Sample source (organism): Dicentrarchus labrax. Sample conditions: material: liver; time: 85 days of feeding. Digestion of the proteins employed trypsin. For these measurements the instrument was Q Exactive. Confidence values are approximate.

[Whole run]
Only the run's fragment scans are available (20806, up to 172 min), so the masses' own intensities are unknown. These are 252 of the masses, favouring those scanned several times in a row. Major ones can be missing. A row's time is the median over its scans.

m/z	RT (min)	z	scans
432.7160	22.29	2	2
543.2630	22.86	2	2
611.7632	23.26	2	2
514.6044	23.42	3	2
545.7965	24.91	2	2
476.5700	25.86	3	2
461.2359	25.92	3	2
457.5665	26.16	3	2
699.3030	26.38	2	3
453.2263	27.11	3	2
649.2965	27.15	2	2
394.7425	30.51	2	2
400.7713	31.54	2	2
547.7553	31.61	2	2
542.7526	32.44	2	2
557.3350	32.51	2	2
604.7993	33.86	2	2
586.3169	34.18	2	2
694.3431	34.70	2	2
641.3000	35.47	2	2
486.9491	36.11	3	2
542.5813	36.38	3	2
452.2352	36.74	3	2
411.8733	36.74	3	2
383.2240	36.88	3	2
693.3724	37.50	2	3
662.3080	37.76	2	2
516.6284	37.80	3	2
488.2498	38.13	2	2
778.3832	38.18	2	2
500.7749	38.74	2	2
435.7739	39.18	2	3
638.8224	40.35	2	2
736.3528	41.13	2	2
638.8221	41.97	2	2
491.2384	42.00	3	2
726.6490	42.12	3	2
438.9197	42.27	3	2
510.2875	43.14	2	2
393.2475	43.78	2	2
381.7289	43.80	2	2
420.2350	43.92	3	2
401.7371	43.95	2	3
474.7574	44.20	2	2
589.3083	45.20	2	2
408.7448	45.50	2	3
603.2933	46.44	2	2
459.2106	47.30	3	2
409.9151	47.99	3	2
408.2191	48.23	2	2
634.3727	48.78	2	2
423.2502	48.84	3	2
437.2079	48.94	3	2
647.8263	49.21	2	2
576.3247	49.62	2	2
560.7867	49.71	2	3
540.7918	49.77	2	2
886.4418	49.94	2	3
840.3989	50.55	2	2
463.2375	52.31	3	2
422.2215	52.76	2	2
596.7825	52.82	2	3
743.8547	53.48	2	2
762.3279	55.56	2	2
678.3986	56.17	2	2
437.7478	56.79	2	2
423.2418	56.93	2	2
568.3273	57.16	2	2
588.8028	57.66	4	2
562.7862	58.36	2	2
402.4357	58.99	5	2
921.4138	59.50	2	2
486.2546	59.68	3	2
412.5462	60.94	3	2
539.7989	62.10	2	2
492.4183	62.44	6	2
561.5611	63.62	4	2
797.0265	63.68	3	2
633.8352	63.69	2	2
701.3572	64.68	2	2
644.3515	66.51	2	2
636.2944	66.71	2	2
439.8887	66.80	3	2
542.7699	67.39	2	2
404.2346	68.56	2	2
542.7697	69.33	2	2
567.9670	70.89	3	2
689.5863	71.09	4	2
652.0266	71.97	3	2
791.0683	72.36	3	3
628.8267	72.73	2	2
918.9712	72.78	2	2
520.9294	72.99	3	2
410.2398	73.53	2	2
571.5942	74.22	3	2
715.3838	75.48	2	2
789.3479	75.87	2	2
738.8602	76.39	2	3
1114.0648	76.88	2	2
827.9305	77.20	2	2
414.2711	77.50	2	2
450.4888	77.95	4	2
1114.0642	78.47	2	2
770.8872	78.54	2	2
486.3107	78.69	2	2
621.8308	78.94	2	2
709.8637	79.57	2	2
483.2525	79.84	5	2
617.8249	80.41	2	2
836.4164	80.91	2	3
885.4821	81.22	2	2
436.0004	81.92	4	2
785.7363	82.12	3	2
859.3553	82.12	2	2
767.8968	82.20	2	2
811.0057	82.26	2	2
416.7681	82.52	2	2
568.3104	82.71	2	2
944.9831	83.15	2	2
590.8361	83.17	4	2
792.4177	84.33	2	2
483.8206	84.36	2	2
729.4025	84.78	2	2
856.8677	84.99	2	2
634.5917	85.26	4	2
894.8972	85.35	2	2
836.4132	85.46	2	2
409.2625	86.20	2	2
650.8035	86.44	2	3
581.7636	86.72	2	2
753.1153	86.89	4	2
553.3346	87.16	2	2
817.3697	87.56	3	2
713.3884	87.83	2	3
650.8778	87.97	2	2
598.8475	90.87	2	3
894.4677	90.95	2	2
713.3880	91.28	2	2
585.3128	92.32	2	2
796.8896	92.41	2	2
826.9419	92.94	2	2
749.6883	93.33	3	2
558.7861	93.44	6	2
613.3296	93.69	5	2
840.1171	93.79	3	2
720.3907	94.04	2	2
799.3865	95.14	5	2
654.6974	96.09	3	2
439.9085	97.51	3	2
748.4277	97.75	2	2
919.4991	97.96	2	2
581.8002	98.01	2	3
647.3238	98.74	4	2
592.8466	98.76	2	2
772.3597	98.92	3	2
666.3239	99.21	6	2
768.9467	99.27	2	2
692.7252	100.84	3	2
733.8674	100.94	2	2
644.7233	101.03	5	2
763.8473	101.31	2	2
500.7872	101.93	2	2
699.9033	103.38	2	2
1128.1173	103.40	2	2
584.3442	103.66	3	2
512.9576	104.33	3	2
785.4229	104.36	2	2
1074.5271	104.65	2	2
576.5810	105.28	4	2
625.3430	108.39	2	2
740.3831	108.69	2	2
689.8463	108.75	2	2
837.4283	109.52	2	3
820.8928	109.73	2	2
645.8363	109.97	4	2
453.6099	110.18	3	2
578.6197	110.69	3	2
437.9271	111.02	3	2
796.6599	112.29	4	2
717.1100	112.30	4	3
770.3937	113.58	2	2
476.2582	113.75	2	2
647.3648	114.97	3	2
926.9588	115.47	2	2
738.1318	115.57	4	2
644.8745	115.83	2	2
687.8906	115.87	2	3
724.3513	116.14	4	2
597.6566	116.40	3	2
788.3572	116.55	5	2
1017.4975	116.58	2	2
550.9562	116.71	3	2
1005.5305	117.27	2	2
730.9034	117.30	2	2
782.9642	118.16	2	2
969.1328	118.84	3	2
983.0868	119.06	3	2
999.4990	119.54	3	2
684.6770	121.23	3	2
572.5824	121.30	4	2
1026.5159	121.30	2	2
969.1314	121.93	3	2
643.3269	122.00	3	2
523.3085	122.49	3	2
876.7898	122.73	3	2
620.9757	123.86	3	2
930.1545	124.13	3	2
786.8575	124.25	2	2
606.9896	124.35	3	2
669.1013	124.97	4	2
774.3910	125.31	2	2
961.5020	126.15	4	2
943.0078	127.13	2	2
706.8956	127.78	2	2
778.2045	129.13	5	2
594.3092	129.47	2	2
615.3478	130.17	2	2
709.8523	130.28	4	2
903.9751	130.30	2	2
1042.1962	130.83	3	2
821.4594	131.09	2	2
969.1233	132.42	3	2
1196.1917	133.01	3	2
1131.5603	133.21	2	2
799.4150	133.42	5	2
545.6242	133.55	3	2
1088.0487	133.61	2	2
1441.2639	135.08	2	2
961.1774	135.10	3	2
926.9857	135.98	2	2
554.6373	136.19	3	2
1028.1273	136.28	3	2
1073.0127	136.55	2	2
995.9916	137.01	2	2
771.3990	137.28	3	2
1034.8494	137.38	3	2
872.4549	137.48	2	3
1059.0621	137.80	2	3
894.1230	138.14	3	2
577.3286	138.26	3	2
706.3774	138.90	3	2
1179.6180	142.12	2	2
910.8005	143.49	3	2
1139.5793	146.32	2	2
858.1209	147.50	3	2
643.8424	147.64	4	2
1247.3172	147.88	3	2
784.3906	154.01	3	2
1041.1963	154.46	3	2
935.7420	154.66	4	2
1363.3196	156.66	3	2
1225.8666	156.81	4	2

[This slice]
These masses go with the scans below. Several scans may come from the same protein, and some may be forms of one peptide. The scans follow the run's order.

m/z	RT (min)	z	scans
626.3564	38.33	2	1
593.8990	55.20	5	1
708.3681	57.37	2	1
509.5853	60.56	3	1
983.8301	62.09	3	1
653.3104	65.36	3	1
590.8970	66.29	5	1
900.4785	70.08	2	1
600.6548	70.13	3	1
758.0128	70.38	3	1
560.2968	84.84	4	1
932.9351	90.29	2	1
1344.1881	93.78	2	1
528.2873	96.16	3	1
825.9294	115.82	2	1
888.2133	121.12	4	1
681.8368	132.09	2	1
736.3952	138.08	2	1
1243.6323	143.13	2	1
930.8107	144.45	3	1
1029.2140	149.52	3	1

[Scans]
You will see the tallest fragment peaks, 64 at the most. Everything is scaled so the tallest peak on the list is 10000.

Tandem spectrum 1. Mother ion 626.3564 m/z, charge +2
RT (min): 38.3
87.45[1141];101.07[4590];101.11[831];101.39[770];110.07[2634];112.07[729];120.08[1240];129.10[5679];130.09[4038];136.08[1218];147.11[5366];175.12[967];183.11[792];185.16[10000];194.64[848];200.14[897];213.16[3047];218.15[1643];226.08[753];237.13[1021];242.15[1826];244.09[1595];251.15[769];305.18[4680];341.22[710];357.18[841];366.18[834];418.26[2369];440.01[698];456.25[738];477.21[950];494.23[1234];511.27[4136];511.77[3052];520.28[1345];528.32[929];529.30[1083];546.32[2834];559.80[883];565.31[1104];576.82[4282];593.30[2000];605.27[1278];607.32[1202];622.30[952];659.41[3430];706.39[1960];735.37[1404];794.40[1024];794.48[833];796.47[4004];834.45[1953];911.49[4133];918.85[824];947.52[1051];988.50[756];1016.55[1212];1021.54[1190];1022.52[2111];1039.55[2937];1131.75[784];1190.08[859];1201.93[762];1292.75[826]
Interpretation: VLQDHLQLSAK
How sure: very strong
Identified fragments:
Imm-Q	101.07
Imm-K	101.11
Imm-H	110.07
y1-H2O+	129.10
y1-NH3+	130.09
y1+	147.11
a2+	185.16
y2-H2O+	200.14
b2+	213.16
y2+	218.15
int LQ	242.15
int QD	244.09
int HL	251.15
y3+	305.18
b3+	341.22
int LQD	357.18
int DHL	366.18
y4+	418.26
b4+	456.25
int LQDH	494.23
y9-H2O++	511.27
y9-NH3++	511.77
y9++	520.28
y5-H2O+	528.32
y5-NH3+	529.30
y5+	546.32
a5+	565.31
y10++	576.82
b5+	593.30
y6+	659.41
b6+	706.39
y7+	796.47
b7+	834.45
y8+	911.49
b8+	947.52
b9-H2O+	1016.55
y9-H2O+	1021.54
y9-NH3+	1022.52
y9+	1039.55

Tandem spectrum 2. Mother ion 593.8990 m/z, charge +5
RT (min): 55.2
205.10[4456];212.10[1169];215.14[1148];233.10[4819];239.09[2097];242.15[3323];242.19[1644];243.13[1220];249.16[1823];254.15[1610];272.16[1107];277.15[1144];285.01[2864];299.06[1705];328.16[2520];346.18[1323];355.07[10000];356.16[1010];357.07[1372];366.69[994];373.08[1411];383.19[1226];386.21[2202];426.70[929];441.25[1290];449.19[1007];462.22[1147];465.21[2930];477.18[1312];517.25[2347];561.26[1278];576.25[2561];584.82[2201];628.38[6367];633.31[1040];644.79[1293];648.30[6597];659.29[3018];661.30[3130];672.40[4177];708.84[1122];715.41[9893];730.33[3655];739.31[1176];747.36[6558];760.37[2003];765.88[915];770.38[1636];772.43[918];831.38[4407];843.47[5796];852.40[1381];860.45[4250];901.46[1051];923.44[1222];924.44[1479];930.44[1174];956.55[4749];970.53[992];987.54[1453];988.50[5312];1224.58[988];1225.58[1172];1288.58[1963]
Interpretation: ALSDHHVYLEGTLLKPNM(ox)VTAGHSC(cam)AK
How sure: very strong
Identified fragments:
b3-H2O+	254.15
b3+	272.16
b9+++	346.18
b8++	462.22
y4+	465.21
int SDHH	477.18
a6+	633.31
y12++	644.79
y6+	659.29
b6+	661.30
y13++	708.84
y7+	730.33
b7+	760.37
y8+	831.38
b8+	923.44
y9+	930.44
y12-CH4SO+	1224.58
y12-CH4SO+ M+1	1225.58
y12+	1288.58

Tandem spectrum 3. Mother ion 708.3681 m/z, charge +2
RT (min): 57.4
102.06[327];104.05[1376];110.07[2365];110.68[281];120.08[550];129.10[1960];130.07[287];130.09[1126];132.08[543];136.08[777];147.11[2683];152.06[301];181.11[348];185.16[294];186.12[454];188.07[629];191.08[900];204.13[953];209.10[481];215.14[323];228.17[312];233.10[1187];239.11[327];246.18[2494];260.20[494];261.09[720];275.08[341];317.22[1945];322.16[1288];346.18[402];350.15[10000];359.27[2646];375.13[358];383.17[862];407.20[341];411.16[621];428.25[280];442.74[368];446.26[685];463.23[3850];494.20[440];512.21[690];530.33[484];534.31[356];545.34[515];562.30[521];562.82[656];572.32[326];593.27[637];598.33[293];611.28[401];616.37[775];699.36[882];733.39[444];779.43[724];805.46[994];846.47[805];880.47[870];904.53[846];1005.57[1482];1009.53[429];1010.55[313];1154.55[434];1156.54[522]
Interpretation: SDAHTVFQNVGLK
How sure: very strong
Identified fragments:
Imm-H	110.07
Imm-F	120.08
y1-H2O+	129.10
y1-NH3+	130.09
y1+	147.11
y2+	260.20
y3+	317.22
a4+	383.17
b4+	411.16
b5-H2O+	494.20
b5+	512.21
y5+	530.33
y10-H2O++	562.82
b6-H2O+	593.27
y11-H2O++	598.33
b6+	611.28
precursor-H2O++	699.36
y7+	805.46
y8+	904.53
y9+	1005.57
b11+	1156.54

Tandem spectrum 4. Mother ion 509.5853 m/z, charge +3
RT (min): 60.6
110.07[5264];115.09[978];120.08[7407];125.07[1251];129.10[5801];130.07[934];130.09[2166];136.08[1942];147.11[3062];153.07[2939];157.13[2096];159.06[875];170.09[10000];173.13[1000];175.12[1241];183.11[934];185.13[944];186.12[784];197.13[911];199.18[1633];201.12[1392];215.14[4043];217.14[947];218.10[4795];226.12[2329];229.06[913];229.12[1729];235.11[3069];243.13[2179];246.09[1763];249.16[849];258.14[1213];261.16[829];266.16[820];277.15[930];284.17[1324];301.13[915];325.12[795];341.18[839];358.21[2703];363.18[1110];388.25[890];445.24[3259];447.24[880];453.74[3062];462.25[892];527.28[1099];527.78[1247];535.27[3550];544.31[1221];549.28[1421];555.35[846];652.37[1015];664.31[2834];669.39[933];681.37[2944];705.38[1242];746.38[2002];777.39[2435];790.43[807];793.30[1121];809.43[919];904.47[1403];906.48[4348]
Interpretation: NMLDFPQHVSPNK
How sure: very strong
Identified fragments:
Imm-H	110.07
Imm-F	120.08
y1-H2O+	129.10
y1-NH3+	130.09
y1+	147.11
a2+	218.10
b2-NH3+	229.06
b2+	246.09
y2+	261.16
y6++	341.18
y3+	358.21
int PQH	363.18
y4+	445.24
y8++	453.74
int PQHV	462.25
y9++	527.28
y9++ M+1	527.78
y5+	544.31
int PQHVS	549.28
y6+	681.37
y7+	809.43
y8+	906.48
Apparently also in the isolation window: KELIANLGEIYHK, 3+, precursor 509.96. Ions: b2+ 258.14, y2+ 284.17, y3+ 447.24, b5+ 555.35, b6+ 669.39, y6+ 746.38

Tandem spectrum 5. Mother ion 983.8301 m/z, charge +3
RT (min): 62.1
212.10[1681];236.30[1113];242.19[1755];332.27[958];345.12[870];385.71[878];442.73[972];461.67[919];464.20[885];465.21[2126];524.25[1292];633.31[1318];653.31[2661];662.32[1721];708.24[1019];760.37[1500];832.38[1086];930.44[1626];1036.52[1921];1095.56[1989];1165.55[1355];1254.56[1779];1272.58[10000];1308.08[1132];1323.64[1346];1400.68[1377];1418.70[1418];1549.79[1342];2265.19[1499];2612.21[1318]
Against scan 2, this peptide measures about 15.99 Da lighter. Shared peaks include that scan's b7+, y4+ and y9+. Shifted by that mass: that scan's y12+ to 1272.58.
Interpretation: ALSDHHVYLEGTLLKPNMVTAGHSC(cam)AK
How sure: strong
Identified fragments:
int PN	212.10
int LK	242.19
y4+	465.21
b5+	524.25
b12-H2O++	653.31
b12++	662.32
b7+	760.37
y9+	930.44
b9+	1036.52
y20++	1095.56
b10+	1165.55
y12-H2O+	1254.56
y12+	1272.58
b12+	1323.64
y13+	1400.68
b13-H2O+	1418.70
b14+	1549.79

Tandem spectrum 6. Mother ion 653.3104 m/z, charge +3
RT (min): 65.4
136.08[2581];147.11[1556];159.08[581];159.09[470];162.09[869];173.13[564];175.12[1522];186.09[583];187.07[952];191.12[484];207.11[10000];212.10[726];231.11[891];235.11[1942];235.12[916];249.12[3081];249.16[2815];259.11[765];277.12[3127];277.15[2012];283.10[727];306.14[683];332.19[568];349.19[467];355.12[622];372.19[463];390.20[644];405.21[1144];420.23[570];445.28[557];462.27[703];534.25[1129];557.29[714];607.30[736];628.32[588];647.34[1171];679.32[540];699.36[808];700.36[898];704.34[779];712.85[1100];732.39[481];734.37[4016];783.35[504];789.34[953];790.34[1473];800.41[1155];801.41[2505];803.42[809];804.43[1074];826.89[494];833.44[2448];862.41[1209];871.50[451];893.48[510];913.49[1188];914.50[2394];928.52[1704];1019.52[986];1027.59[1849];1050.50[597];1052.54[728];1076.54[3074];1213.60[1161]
Interpretation: SFANNPNHGWVSLETER
How sure: very strong
Identified fragments:
Imm-W	159.09
y1+	175.12
int AN	186.09
a2+	207.11
int NP	212.10
b2+	235.11
b3+	306.14
y3+	405.21
y4+	534.25
y10++	607.30
y5+	647.34
y6+	734.37
y14++	826.89
y7+	833.44
y15++	862.41
y8+	1019.52
y9+	1076.54
y10+	1213.60

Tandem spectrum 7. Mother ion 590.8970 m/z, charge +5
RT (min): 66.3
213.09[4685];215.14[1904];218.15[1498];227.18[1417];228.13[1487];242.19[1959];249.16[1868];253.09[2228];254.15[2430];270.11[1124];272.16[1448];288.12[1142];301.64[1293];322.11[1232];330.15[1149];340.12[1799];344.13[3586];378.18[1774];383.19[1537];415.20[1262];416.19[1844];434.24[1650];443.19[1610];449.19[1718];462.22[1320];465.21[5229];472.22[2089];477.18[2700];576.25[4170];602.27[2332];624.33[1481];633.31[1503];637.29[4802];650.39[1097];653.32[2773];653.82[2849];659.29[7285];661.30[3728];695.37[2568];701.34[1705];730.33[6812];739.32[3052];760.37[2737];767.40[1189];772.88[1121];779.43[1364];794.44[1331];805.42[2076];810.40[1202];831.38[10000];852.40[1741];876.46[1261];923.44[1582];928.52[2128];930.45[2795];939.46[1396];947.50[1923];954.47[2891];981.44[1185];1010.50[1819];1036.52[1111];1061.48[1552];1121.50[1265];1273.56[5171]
Relative to scan 5, the neutral mass is about 0.98 Da heavier. Recurring here: that scan's b7+, b9+, y4+ and y9+. Moved by the same mass: scan 5's y12+ to 1273.56.
Interpretation: ALSDHHVYLEGTLLKPN(deam)MVTAGHSC(cam)AK
How sure: very strong
Identified fragments:
int PN(deam)	213.09
int TL	215.14
y2+	218.15
int LL	227.18
int LK	242.19
int DH	253.09
b3-H2O+	254.15
int EGT-H2O	270.11
b3+	272.16
int EGT	288.12
y5++	301.64
int SDH-H2O	322.11
y6++	330.15
int SDH	340.12
int PN(deam)M	344.13
y3+	378.18
y8++	416.19
int PN(deam)MV	443.19
b8++	462.22
y4+	465.21
int KPN(deam)M	472.22
int SDHH	477.18
y5+	602.27
a6+	633.31
y12++	637.29
b12-H2O++	653.32
b12-H2O++ M+1	653.82
y6+	659.29
b6+	661.30
y13++	701.34
y7+	730.33
b7+	760.37
y8+	831.38
b8+	923.44
y9+	930.45
b9+	1036.52
y10+	1061.48
y12+	1273.56

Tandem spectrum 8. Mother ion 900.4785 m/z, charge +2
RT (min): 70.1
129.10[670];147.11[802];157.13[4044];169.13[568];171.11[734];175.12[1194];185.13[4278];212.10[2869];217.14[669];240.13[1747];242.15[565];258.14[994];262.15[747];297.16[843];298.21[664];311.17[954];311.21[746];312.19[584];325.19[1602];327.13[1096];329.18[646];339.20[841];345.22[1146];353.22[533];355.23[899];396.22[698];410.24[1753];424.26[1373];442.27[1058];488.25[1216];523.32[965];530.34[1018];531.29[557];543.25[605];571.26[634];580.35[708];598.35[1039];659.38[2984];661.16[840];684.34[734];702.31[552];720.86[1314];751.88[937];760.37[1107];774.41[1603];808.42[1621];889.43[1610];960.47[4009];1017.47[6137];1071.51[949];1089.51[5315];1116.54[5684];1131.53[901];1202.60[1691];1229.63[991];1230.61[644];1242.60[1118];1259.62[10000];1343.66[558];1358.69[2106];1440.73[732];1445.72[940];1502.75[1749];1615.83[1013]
Interpretation: AILGSVGIEADDERLNK
How sure: very strong
Identified fragments:
y1-H2O+	129.10
y1+	147.11
a2+	157.13
int LG	171.11
b2+	185.13
int LGS-H2O	240.13
int LGS	258.14
b3+	298.21
b4+	355.23
b5-H2O+	424.26
b5+	442.27
b6-H2O+	523.32
y4+	530.34
b7-H2O+	580.35
b7+	598.35
y5+	659.38
y14++	751.88
y6+	774.41
y15++	808.42
y7+	889.43
y8+	960.47
y9-H2O+	1071.51
y9+	1089.51
y10+	1202.60
y11-NH3+	1242.60
y11+	1259.62
y12+	1358.69
y13+	1445.72
y14+	1502.75
y15+	1615.83
Apparently also in the isolation window: IMDPNIVGAEHYDVAR, 2+, precursor 900.44. Ions: y1+ 175.12, y3+ 345.22, b5+ 571.26, b6+ 684.34, y6+ 760.37, y9+ 1017.47, y10+ 1116.54, y11+ 1229.63, y12+ 1343.66, y13+ 1440.73

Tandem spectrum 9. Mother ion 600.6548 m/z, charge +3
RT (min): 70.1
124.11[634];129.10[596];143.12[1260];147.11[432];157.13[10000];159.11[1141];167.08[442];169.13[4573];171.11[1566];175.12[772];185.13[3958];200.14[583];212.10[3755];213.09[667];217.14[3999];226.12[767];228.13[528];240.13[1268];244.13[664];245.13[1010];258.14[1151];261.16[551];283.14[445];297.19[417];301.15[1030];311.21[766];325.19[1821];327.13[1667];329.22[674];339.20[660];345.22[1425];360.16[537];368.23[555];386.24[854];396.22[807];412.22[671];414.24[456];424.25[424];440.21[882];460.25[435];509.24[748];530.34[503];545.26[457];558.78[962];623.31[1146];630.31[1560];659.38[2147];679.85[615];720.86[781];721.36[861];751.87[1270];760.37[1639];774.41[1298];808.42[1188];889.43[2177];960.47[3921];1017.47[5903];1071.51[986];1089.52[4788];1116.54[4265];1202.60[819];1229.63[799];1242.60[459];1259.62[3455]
Same neutral mass as scan 8, in a different charge state and at about the same time. Shared peaks include that scan's y6+, y7+, y8+, y9+, y10+, y11+, y14++ and y15++.
Interpretation: AILGSVGIEADDERLNK
How sure: very strong
Identified fragments:
y1-H2O+	129.10
int LG-CO	143.12
y1+	147.11
a2+	157.13
int LG	171.11
b2+	185.13
int LN-CO	200.14
int LN	228.13
int LGS-H2O	240.13
y2-NH3+	244.13
int LGS	258.14
y2+	261.16
int GSVG	301.15
b5-H2O+	424.25
y4+	530.34
y9++	545.26
y11++	630.31
y5+	659.38
y12++	679.85
y14++	751.87
y6+	774.41
y15++	808.42
y7+	889.43
y8+	960.47
y9-H2O+	1071.51
y9+	1089.52
y10+	1202.60
y11-NH3+	1242.60
y11+	1259.62
Apparently also in the isolation window: IMDPNIVGAEHYDVAR, 3+, precursor 600.63. Ions: y1+ 175.12, b2+ 245.13, y3+ 345.22, b3+ 360.16, y4+ 460.25, y5+ 623.31, y6+ 760.37, y9+ 1017.47, y10+ 1116.54, y11+ 1229.63

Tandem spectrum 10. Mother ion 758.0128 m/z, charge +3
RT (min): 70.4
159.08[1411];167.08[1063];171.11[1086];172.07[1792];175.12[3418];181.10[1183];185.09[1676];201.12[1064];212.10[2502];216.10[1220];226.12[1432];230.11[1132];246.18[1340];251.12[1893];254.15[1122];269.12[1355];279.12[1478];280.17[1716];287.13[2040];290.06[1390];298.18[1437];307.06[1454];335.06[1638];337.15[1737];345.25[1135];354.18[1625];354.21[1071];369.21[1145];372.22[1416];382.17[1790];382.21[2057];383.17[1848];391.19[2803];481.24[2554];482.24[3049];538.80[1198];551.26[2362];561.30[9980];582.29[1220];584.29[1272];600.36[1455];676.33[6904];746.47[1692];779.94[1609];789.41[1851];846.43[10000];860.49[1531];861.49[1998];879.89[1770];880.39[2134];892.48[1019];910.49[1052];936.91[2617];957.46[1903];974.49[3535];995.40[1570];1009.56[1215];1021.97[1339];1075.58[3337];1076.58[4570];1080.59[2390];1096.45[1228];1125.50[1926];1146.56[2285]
Interpretation: GTAGLNGTDGETTTQGLDGLSER + a sodium ion in place of a proton (+21.982 Da) (site open)
How sure: strong
Identified fragments:
b2+	159.08
int GL	171.11
int NG	172.07
y1+	175.12
int LS	201.12
b3-H2O+	212.10
b3+	230.11
b4-H2O+	269.12
b4+	287.13
b5-H2O+	382.21
y3+	391.19
y5+	561.30
y6+	676.33
y7+	789.41
y8+	846.43
y17++	879.89
y17++ M+1	880.39
y18++	936.91
y9-NH3+	957.46
y9+	974.49
b11+	995.40
y20++	1021.97
b12+	1096.45

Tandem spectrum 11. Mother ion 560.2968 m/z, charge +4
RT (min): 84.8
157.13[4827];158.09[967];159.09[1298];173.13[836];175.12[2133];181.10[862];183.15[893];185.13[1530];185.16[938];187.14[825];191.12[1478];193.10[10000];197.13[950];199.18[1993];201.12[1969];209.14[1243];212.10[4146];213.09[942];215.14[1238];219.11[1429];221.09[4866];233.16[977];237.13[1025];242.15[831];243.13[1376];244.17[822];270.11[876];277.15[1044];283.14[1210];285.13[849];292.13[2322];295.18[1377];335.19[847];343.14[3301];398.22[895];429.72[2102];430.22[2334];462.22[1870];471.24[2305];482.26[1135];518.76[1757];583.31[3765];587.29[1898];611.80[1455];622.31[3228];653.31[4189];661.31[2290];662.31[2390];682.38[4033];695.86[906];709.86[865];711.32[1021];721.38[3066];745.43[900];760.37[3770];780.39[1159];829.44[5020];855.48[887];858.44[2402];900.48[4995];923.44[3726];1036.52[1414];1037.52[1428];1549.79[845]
Against scan 5, the neutral mass is about 711.31 Da lighter. Recurring here: scan 5's b7+, b9+ and b14+.
Interpretation: ALSDHHVYLEGTLLKPNMVT
How sure: strong
Identified fragments:
a2+	157.13
b2+	185.13
y2-H2O+	201.12
a3+	244.17
int PNM	343.14
b8++	462.22
int KPNM	471.24
b9++	518.76
b11++	611.80
b12-H2O++	653.31
b6+	661.31
b13-H2O++	709.86
b7+	760.37
b8+	923.44
b9+	1036.52
b9+ M+1	1037.52
b14+	1549.79

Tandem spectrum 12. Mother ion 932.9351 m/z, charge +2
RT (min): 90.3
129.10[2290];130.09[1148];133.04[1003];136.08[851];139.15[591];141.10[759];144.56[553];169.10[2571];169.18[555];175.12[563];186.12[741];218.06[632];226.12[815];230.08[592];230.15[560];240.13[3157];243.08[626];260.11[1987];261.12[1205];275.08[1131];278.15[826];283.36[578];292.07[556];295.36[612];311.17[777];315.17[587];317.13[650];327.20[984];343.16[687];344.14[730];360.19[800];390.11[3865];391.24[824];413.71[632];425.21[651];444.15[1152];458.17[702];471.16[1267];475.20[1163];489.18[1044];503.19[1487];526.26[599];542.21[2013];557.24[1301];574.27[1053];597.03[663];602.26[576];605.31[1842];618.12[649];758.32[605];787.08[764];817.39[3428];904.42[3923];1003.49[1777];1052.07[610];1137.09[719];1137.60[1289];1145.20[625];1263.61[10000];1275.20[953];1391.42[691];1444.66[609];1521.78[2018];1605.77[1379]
Interpretation: VC(cam)GGDLPYVSPDSLEEK
How sure: very strong
Identified fragments:
y1-H2O+	129.10
y1-NH3+	130.09
Imm-C(cam)	133.04
Imm-Y	136.08
int GGD	230.08
b2+	260.11
int C(cam)GG	275.08
b3+	317.13
int GGDL	343.16
int PYV	360.19
int C(cam)GGD	390.11
b5-H2O+	471.16
b5+	489.18
a6+	574.27
b6+	602.26
y5+	605.31
y7+	817.39
y8+	904.42
y9+	1003.49
y11+	1263.61
y15+	1605.77

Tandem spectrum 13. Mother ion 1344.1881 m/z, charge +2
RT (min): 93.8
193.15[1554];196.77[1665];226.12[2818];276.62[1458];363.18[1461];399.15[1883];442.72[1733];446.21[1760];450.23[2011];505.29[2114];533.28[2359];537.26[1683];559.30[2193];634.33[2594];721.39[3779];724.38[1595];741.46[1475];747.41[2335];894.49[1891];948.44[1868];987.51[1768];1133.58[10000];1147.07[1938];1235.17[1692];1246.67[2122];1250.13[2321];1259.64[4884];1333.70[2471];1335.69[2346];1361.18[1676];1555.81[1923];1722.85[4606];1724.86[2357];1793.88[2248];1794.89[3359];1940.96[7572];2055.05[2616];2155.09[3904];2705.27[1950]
Interpretation: VAPQHTIFASNTSSLPISDIASSTSR
How sure: strong
Identified fragments:
int PQ	226.12
int PQH	363.18
y4+	450.23
a5+	505.29
b5+	533.28
y5+	537.26
b6+	634.33
y7+	721.39
int PQHTIF	724.38
b7+	747.41
b8+	894.49
y11+	1133.58
y12+	1246.67
y24-H2O++	1250.13
y13+	1333.70
precursor-NH3++	1335.69
y17+	1722.85
y18+	1793.88
y18+ M+1	1794.89
y19+	1940.96
y21+	2155.09

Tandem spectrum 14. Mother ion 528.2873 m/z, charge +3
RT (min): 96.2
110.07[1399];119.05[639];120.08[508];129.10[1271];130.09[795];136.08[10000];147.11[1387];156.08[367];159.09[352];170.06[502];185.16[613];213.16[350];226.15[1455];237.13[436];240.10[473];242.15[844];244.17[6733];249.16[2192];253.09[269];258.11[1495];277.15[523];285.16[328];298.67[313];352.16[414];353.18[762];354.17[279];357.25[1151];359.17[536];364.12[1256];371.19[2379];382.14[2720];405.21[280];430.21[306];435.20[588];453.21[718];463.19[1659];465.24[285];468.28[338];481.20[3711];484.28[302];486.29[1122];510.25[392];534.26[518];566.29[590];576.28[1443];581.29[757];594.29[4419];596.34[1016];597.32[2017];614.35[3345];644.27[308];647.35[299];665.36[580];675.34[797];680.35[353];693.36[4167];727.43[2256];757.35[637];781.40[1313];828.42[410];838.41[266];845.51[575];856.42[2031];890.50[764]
Interpretation: EDHVLVYIQELPK
How sure: very strong
Identified fragments:
Imm-H	110.07
y1-H2O+	129.10
y1-NH3+	130.09
Imm-Y	136.08
y1+	147.11
int VL-CO	185.16
int VL	213.16
y2-H2O+	226.15
int HV	237.13
int QE-H2O	240.10
int IQ	242.15
y2+	244.17
int YI-CO	249.16
int DH	253.09
int QE	258.11
int YI	277.15
y5-H2O++	298.67
int DHV	352.16
int IQE-H2O	353.18
y3+	357.25
b3-H2O+	364.12
int IQE	371.19
b3+	382.14
int YIQ	405.21
a4+	453.21
b4-H2O+	463.19
int DHVL	465.24
y4-H2O+	468.28
b4+	481.20
int IQEL	484.28
y4+	486.29
int YIQE	534.26
a5+	566.29
b5-H2O+	576.28
b5+	594.29
y5-H2O+	596.34
y5-NH3+	597.32
y5+	614.35
a6+	665.36
b6-H2O+	675.34
b6+	693.36
y6+	727.43
a7+	828.42
b7-H2O+	838.41
b7+	856.42
y7+	890.50

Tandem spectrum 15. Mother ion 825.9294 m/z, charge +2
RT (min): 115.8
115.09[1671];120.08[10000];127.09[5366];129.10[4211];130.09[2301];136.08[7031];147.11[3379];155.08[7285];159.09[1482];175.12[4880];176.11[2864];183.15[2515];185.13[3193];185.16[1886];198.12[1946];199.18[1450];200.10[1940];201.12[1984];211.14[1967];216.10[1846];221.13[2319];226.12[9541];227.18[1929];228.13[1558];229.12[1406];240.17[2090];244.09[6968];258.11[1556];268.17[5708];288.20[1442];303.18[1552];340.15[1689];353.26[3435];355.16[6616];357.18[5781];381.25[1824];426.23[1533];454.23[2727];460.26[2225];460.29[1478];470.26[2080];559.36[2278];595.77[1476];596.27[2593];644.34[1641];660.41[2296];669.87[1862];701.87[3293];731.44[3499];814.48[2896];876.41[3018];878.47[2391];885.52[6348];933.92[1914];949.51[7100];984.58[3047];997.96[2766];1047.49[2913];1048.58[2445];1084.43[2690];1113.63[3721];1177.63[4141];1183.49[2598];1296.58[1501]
Interpretation: FTPQEVAM(ox)ATVTALR
How sure: very strong
Identified fragments:
Imm-F	120.08
y1+	175.12
a2+	221.13
y2+	288.20
int PQE	355.16
int QEV	357.18
int PQEV	454.23
y4+	460.29
y5+	559.36
y12-H2O++	644.34
y6+	660.41
y13-CH4SO++	669.87
y13++	701.87
y7+	731.44
y8-CH4SO+	814.48
y8+	878.47
y9-CH4SO+	885.52
y9+	949.51
y10-CH4SO+	984.58
y10+	1048.58
y11-CH4SO+	1113.63
y11+	1177.63

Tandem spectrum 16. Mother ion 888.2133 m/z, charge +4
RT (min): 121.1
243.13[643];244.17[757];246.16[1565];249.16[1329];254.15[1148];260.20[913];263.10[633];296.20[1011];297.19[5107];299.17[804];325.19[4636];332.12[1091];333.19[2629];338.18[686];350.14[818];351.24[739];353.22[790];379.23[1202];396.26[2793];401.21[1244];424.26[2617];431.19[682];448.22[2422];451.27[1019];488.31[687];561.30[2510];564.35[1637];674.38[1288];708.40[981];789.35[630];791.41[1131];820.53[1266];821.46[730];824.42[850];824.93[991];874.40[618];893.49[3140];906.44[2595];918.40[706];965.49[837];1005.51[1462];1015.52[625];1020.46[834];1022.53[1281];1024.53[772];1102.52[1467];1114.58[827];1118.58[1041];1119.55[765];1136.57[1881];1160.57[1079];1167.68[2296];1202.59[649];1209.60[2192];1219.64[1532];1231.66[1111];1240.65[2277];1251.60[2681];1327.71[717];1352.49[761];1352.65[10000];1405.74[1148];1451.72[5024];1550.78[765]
Interpretation: HVTIIGSGQMGAGIAQVAASTGHSVTLVDTSDDILK
How sure: strong
Identified fragments:
y2+	260.20
int AQV	299.17
b3+	338.18
b4+	451.27
y4+	488.31
b5+	564.35
b7+	708.40
y7+	791.41
b9+	893.49
y8+	906.44
y19++	965.49
y9+	1005.51
b10+	1024.53
y22++	1114.58
y10+	1118.58
b13+	1209.60
y11+	1219.64
y13+	1405.74

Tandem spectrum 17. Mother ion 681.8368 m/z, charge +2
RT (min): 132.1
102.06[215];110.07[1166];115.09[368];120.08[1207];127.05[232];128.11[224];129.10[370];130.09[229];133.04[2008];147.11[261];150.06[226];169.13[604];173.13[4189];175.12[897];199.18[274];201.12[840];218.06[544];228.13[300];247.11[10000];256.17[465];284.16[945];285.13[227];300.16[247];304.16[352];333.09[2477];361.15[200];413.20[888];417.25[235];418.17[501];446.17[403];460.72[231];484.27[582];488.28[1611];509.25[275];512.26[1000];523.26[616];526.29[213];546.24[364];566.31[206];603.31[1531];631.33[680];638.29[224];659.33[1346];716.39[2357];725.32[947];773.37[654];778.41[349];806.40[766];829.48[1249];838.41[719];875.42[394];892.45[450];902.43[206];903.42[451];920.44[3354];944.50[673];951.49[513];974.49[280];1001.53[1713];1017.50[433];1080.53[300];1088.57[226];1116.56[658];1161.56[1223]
Interpretation: FGGLHFFNPVPM
How sure: strong
Identified fragments:
Imm-H	110.07
Imm-F	120.08
y1+	150.06
int GGL	228.13
y2+	247.11
b8++	460.72
a5+	484.27
b9++	509.25
b5+	512.26
int HFFN	546.24
a6+	631.33
b6+	659.33
a7+	778.41
b7+	806.40
a8+	892.45
b8-H2O+	902.43
b8-NH3+	903.42
b8+	920.44
b9+	1017.50
a10+	1088.57
b10+	1116.56
Apparently also in the isolation window: SIC(cam)GDILDALER, 2+, precursor 681.34. Ions: y1+ 175.12, b2+ 201.12, y2+ 304.16, b3+ 361.15, y3+ 417.25, b4+ 418.17, y4+ 488.28, y5+ 603.31, y6+ 716.39, y7+ 829.48, y8+ 944.50, y9+ 1001.53, y10+ 1161.56

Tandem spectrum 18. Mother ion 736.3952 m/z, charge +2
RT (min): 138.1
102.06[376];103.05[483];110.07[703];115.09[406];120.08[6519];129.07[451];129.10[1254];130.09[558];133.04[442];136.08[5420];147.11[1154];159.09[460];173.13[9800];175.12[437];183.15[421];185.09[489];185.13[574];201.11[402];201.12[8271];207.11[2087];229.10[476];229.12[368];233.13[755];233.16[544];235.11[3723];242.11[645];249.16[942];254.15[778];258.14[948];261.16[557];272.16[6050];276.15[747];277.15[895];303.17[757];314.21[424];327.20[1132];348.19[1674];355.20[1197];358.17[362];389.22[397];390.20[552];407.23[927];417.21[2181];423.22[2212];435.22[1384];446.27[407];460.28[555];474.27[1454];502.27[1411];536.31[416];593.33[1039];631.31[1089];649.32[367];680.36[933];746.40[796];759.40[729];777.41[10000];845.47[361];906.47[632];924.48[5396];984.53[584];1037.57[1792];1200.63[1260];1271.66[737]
Interpretation: SIAYLFPSGLFEK
How sure: very strong
Identified fragments:
Imm-E	102.06
Imm-F	120.08
y1-H2O+	129.10
y1-NH3+	130.09
Imm-Y	136.08
y1+	147.11
a2+	173.13
int PS	185.09
int IA	185.13
b2+	201.12
int AY-CO	207.11
int LF-CO	233.16
int AY	235.11
int PSG	242.11
int YL-CO	249.16
b3-H2O+	254.15
y2-H2O+	258.14
int LF	261.16
b3+	272.16
y2+	276.15
int YL	277.15
int IAY	348.19
int PSGL	355.20
int LFE	390.20
a4+	407.23
b4-H2O+	417.21
y3+	423.22
b4+	435.22
int PSGLF	502.27
y4+	536.31
y5+	593.33
int PSGLFE	631.31
y6+	680.36
y7-H2O+	759.40
y7+	777.41
y8-H2O+	906.47
y8+	924.48
y9+	1037.57
y10+	1200.63
y11+	1271.66

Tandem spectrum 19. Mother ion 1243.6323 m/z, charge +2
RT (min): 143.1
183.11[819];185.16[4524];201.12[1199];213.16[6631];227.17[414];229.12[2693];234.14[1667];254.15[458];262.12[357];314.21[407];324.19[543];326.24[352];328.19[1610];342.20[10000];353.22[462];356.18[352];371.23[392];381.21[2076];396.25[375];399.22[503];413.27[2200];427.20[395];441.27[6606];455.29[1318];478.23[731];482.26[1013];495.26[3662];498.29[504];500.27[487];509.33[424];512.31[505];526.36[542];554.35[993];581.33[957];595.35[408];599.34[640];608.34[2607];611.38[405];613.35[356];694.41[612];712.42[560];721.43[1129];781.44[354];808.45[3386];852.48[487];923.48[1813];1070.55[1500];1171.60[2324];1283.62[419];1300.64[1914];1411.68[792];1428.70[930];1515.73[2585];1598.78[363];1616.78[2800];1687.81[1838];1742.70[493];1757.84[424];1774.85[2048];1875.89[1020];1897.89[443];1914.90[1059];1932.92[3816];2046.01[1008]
Interpretation: LVEVIGTSATSQETFDSLLNFSK
How sure: very strong
Identified fragments:
int SL-H2O	183.11
a2+	185.16
int SL	201.12
b2+	213.16
int LL	227.17
int VE	229.12
y2+	234.14
int NF	262.12
a3+	314.21
b3-H2O+	324.19
int VEV	328.19
b3+	342.20
int VIGT	371.23
y3+	381.21
int EVIG	399.22
a4+	413.27
b4+	441.27
y4-NH3+	478.23
y4+	495.26
a5+	526.36
b5+	554.35
y5+	608.34
b6+	611.38
b7-H2O+	694.41
b7+	712.42
y6+	721.43
b8-H2O+	781.44
y7+	808.45
b9-H2O+	852.48
y8+	923.48
y9+	1070.55
y10+	1171.60
y11-NH3+	1283.62
y11+	1300.64
y12-NH3+	1411.68
y12+	1428.70
y13+	1515.73
y14+	1616.78
y15+	1687.81
y16+	1774.85
y17+	1875.89
y18-H2O+	1914.90
y18+	1932.92
y19+	2046.01

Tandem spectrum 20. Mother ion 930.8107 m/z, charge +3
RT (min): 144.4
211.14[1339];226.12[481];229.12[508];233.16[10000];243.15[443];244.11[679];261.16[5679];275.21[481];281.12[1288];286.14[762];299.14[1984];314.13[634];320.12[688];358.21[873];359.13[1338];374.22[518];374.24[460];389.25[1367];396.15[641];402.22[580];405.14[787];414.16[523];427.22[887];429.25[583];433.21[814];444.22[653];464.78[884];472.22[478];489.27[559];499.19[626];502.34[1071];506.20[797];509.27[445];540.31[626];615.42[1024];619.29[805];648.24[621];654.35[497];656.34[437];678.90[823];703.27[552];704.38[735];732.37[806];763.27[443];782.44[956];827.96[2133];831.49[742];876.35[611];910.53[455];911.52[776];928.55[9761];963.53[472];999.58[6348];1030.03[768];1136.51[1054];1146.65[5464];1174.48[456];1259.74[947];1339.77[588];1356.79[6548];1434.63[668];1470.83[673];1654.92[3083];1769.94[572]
Interpretation: FIIDGWSAMDPSNPLFAPSELLNKK
How sure: very strong
Identified fragments:
int PL	211.14
int ID	229.12
a2+	233.16
int NK	243.15
int GW	244.11
b2+	261.16
y2+	275.21
int PSN-H2O	281.12
int IDG	286.14
int PSN	299.14
int PSE	314.13
int PLF	358.21
int DGW	359.13
b3+	374.24
y3+	389.25
int SAMD	405.14
int DPSN	414.16
int PSEL	427.22
int PLFA	429.25
y8++	464.78
int IDGW	472.22
b4+	489.27
y4+	502.34
int PSNPL	509.27
int PSELL	540.31
y5+	615.42
int PSELLN	654.35
int PSNPLF	656.34
y12++	678.90
a6+	704.38
b6+	732.37
y15++	827.96
y7+	831.49
y8-H2O+	910.53
y8-NH3+	911.52
y8+	928.55
y9+	999.58
y19++	1030.03
b10+	1136.51
y10+	1146.65
y11+	1259.74
y12-NH3+	1339.77
y12+	1356.79
b13+	1434.63
y13+	1470.83
y15+	1654.92
y16+	1769.94

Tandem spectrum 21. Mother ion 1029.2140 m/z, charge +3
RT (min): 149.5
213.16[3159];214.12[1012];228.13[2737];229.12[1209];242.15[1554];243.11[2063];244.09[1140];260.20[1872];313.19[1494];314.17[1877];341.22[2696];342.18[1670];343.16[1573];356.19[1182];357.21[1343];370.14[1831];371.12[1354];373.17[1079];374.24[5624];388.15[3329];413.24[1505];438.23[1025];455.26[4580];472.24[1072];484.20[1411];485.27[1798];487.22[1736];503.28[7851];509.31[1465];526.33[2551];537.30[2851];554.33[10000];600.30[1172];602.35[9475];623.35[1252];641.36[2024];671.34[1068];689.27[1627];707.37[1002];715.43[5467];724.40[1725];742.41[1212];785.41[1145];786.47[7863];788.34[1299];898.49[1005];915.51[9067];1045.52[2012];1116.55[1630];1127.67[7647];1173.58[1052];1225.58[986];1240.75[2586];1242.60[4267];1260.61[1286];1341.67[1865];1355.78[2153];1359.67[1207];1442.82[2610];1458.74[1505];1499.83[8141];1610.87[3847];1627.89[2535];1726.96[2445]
Interpretation: VLQNVSTSTDAGSVVQGSDLVLEAIVENLK
How sure: very strong
Identified fragments:
b2+	213.16
int NV	214.12
int VQ	228.13
int DL	229.12
int LQ	242.15
int QN	243.11
int EN	244.09
y2+	260.20
int LEA	314.17
b3+	341.22
int QNV	342.18
int VEN	343.16
int LQN	356.19
y3-NH3+	357.21
int GSDL	373.17
y3+	374.24
int QGSD	388.15
int VLEA	413.24
b4-NH3+	438.23
b4+	455.26
y4-H2O+	485.27
y4+	503.28
a5+	526.33
b5-NH3+	537.30
b5+	554.33
y5+	602.35
b6-H2O+	623.35
b6+	641.36
y6+	715.43
b7-H2O+	724.40
b7+	742.41
y7+	786.47
y8-NH3+	898.49
y8+	915.51
b10+	1045.52
b11+	1116.55
y10+	1127.67
b12+	1173.58
y11+	1240.75
b13-H2O+	1242.60
b13+	1260.61
b14-H2O+	1341.67
y12+	1355.78
b14+	1359.67
y13+	1442.82
b15+	1458.74
y14+	1499.83
y15-NH3+	1610.87
y15+	1627.89
y16+	1726.96

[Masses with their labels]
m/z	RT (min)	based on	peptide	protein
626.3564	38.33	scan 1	VLQDHLQLSAK	Alpha-2-macroglobulin (A0A8P4G730)
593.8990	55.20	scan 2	ALSDHHVYLEGTLLKPNM(ox)VTAGHSC(cam)AK	aldob
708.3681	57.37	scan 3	SDAHTVFQNVGLK	Alpha-2-macroglobulin (A0A8P4G730)
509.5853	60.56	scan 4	NMLDFPQHVSPNK	thop1
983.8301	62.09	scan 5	ALSDHHVYLEGTLLKPNMVTAGHSC(cam)AK	aldob
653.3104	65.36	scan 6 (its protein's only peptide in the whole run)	SFANNPNHGWVSLETER	si:dkey-10o6.2 (rests on one peptide)
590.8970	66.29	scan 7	ALSDHHVYLEGTLLKPN(deam)MVTAGHSC(cam)AK	aldob
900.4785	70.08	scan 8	AILGSVGIEADDERLNK	RLA2
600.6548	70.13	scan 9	AILGSVGIEADDERLNK	RLA2
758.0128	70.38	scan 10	GTAGLNGTDGETTTQGLDGLSER with a sodium ion in place of a proton (+21.982 Da) (unlocalised)	aldob
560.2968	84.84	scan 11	ALSDHHVYLEGTLLKPNMVT	aldob
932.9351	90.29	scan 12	VC(cam)GGDLPYVSPDSLEEK	atl3
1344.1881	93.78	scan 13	VAPQHTIFASNTSSLPISDIASSTSR	hadh
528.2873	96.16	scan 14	EDHVLVYIQELPK	Alpha-2-macroglobulin (A0A8P4G730)
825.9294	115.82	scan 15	FTPQEVAM(ox)ATVTALR	aldob
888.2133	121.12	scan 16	HVTIIGSGQMGAGIAQVAASTGHSVTLVDTSDDILK	hadh
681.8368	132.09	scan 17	FGGLHFFNPVPM	hadh
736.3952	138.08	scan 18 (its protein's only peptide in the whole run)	SIAYLFPSGLFEK	mrps9 (rests on one peptide)
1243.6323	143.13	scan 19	LVEVIGTSATSQETFDSLLNFSK	hadh
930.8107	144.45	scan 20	FIIDGWSAMDPSNPLFAPSELLNKK	hadh
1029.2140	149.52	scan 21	VLQNVSTSTDAGSVVQGSDLVLEAIVENLK	hadh

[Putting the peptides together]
- Scans 1, 3 and 14: 3 peptides of Alpha-2-macroglobulin (LOC127362165, A0A8P4G730). These scans cover residues 323-333, 670-682 and 1401-1413 of its 1460 residues.
- Scans 2, 5, 7, 10, 11 and 15: 4 peptides of Fructose-bisphosphate aldolase (aldob, A0A8C4EGH7). These scans cover residues 160-182, 264-290 and 292-306 of its 412 residues.
- Scans 13, 16, 17, 19, 20 and 21: 6 peptides of Hydroxyacyl-coenzyme A dehydrogenase, mitochondrial (hadh, A0A8C4ENF5). These scans cover residues 24-59, 91-120, 132-157, 161-172, 175-197 and 267-291 of its 314 residues.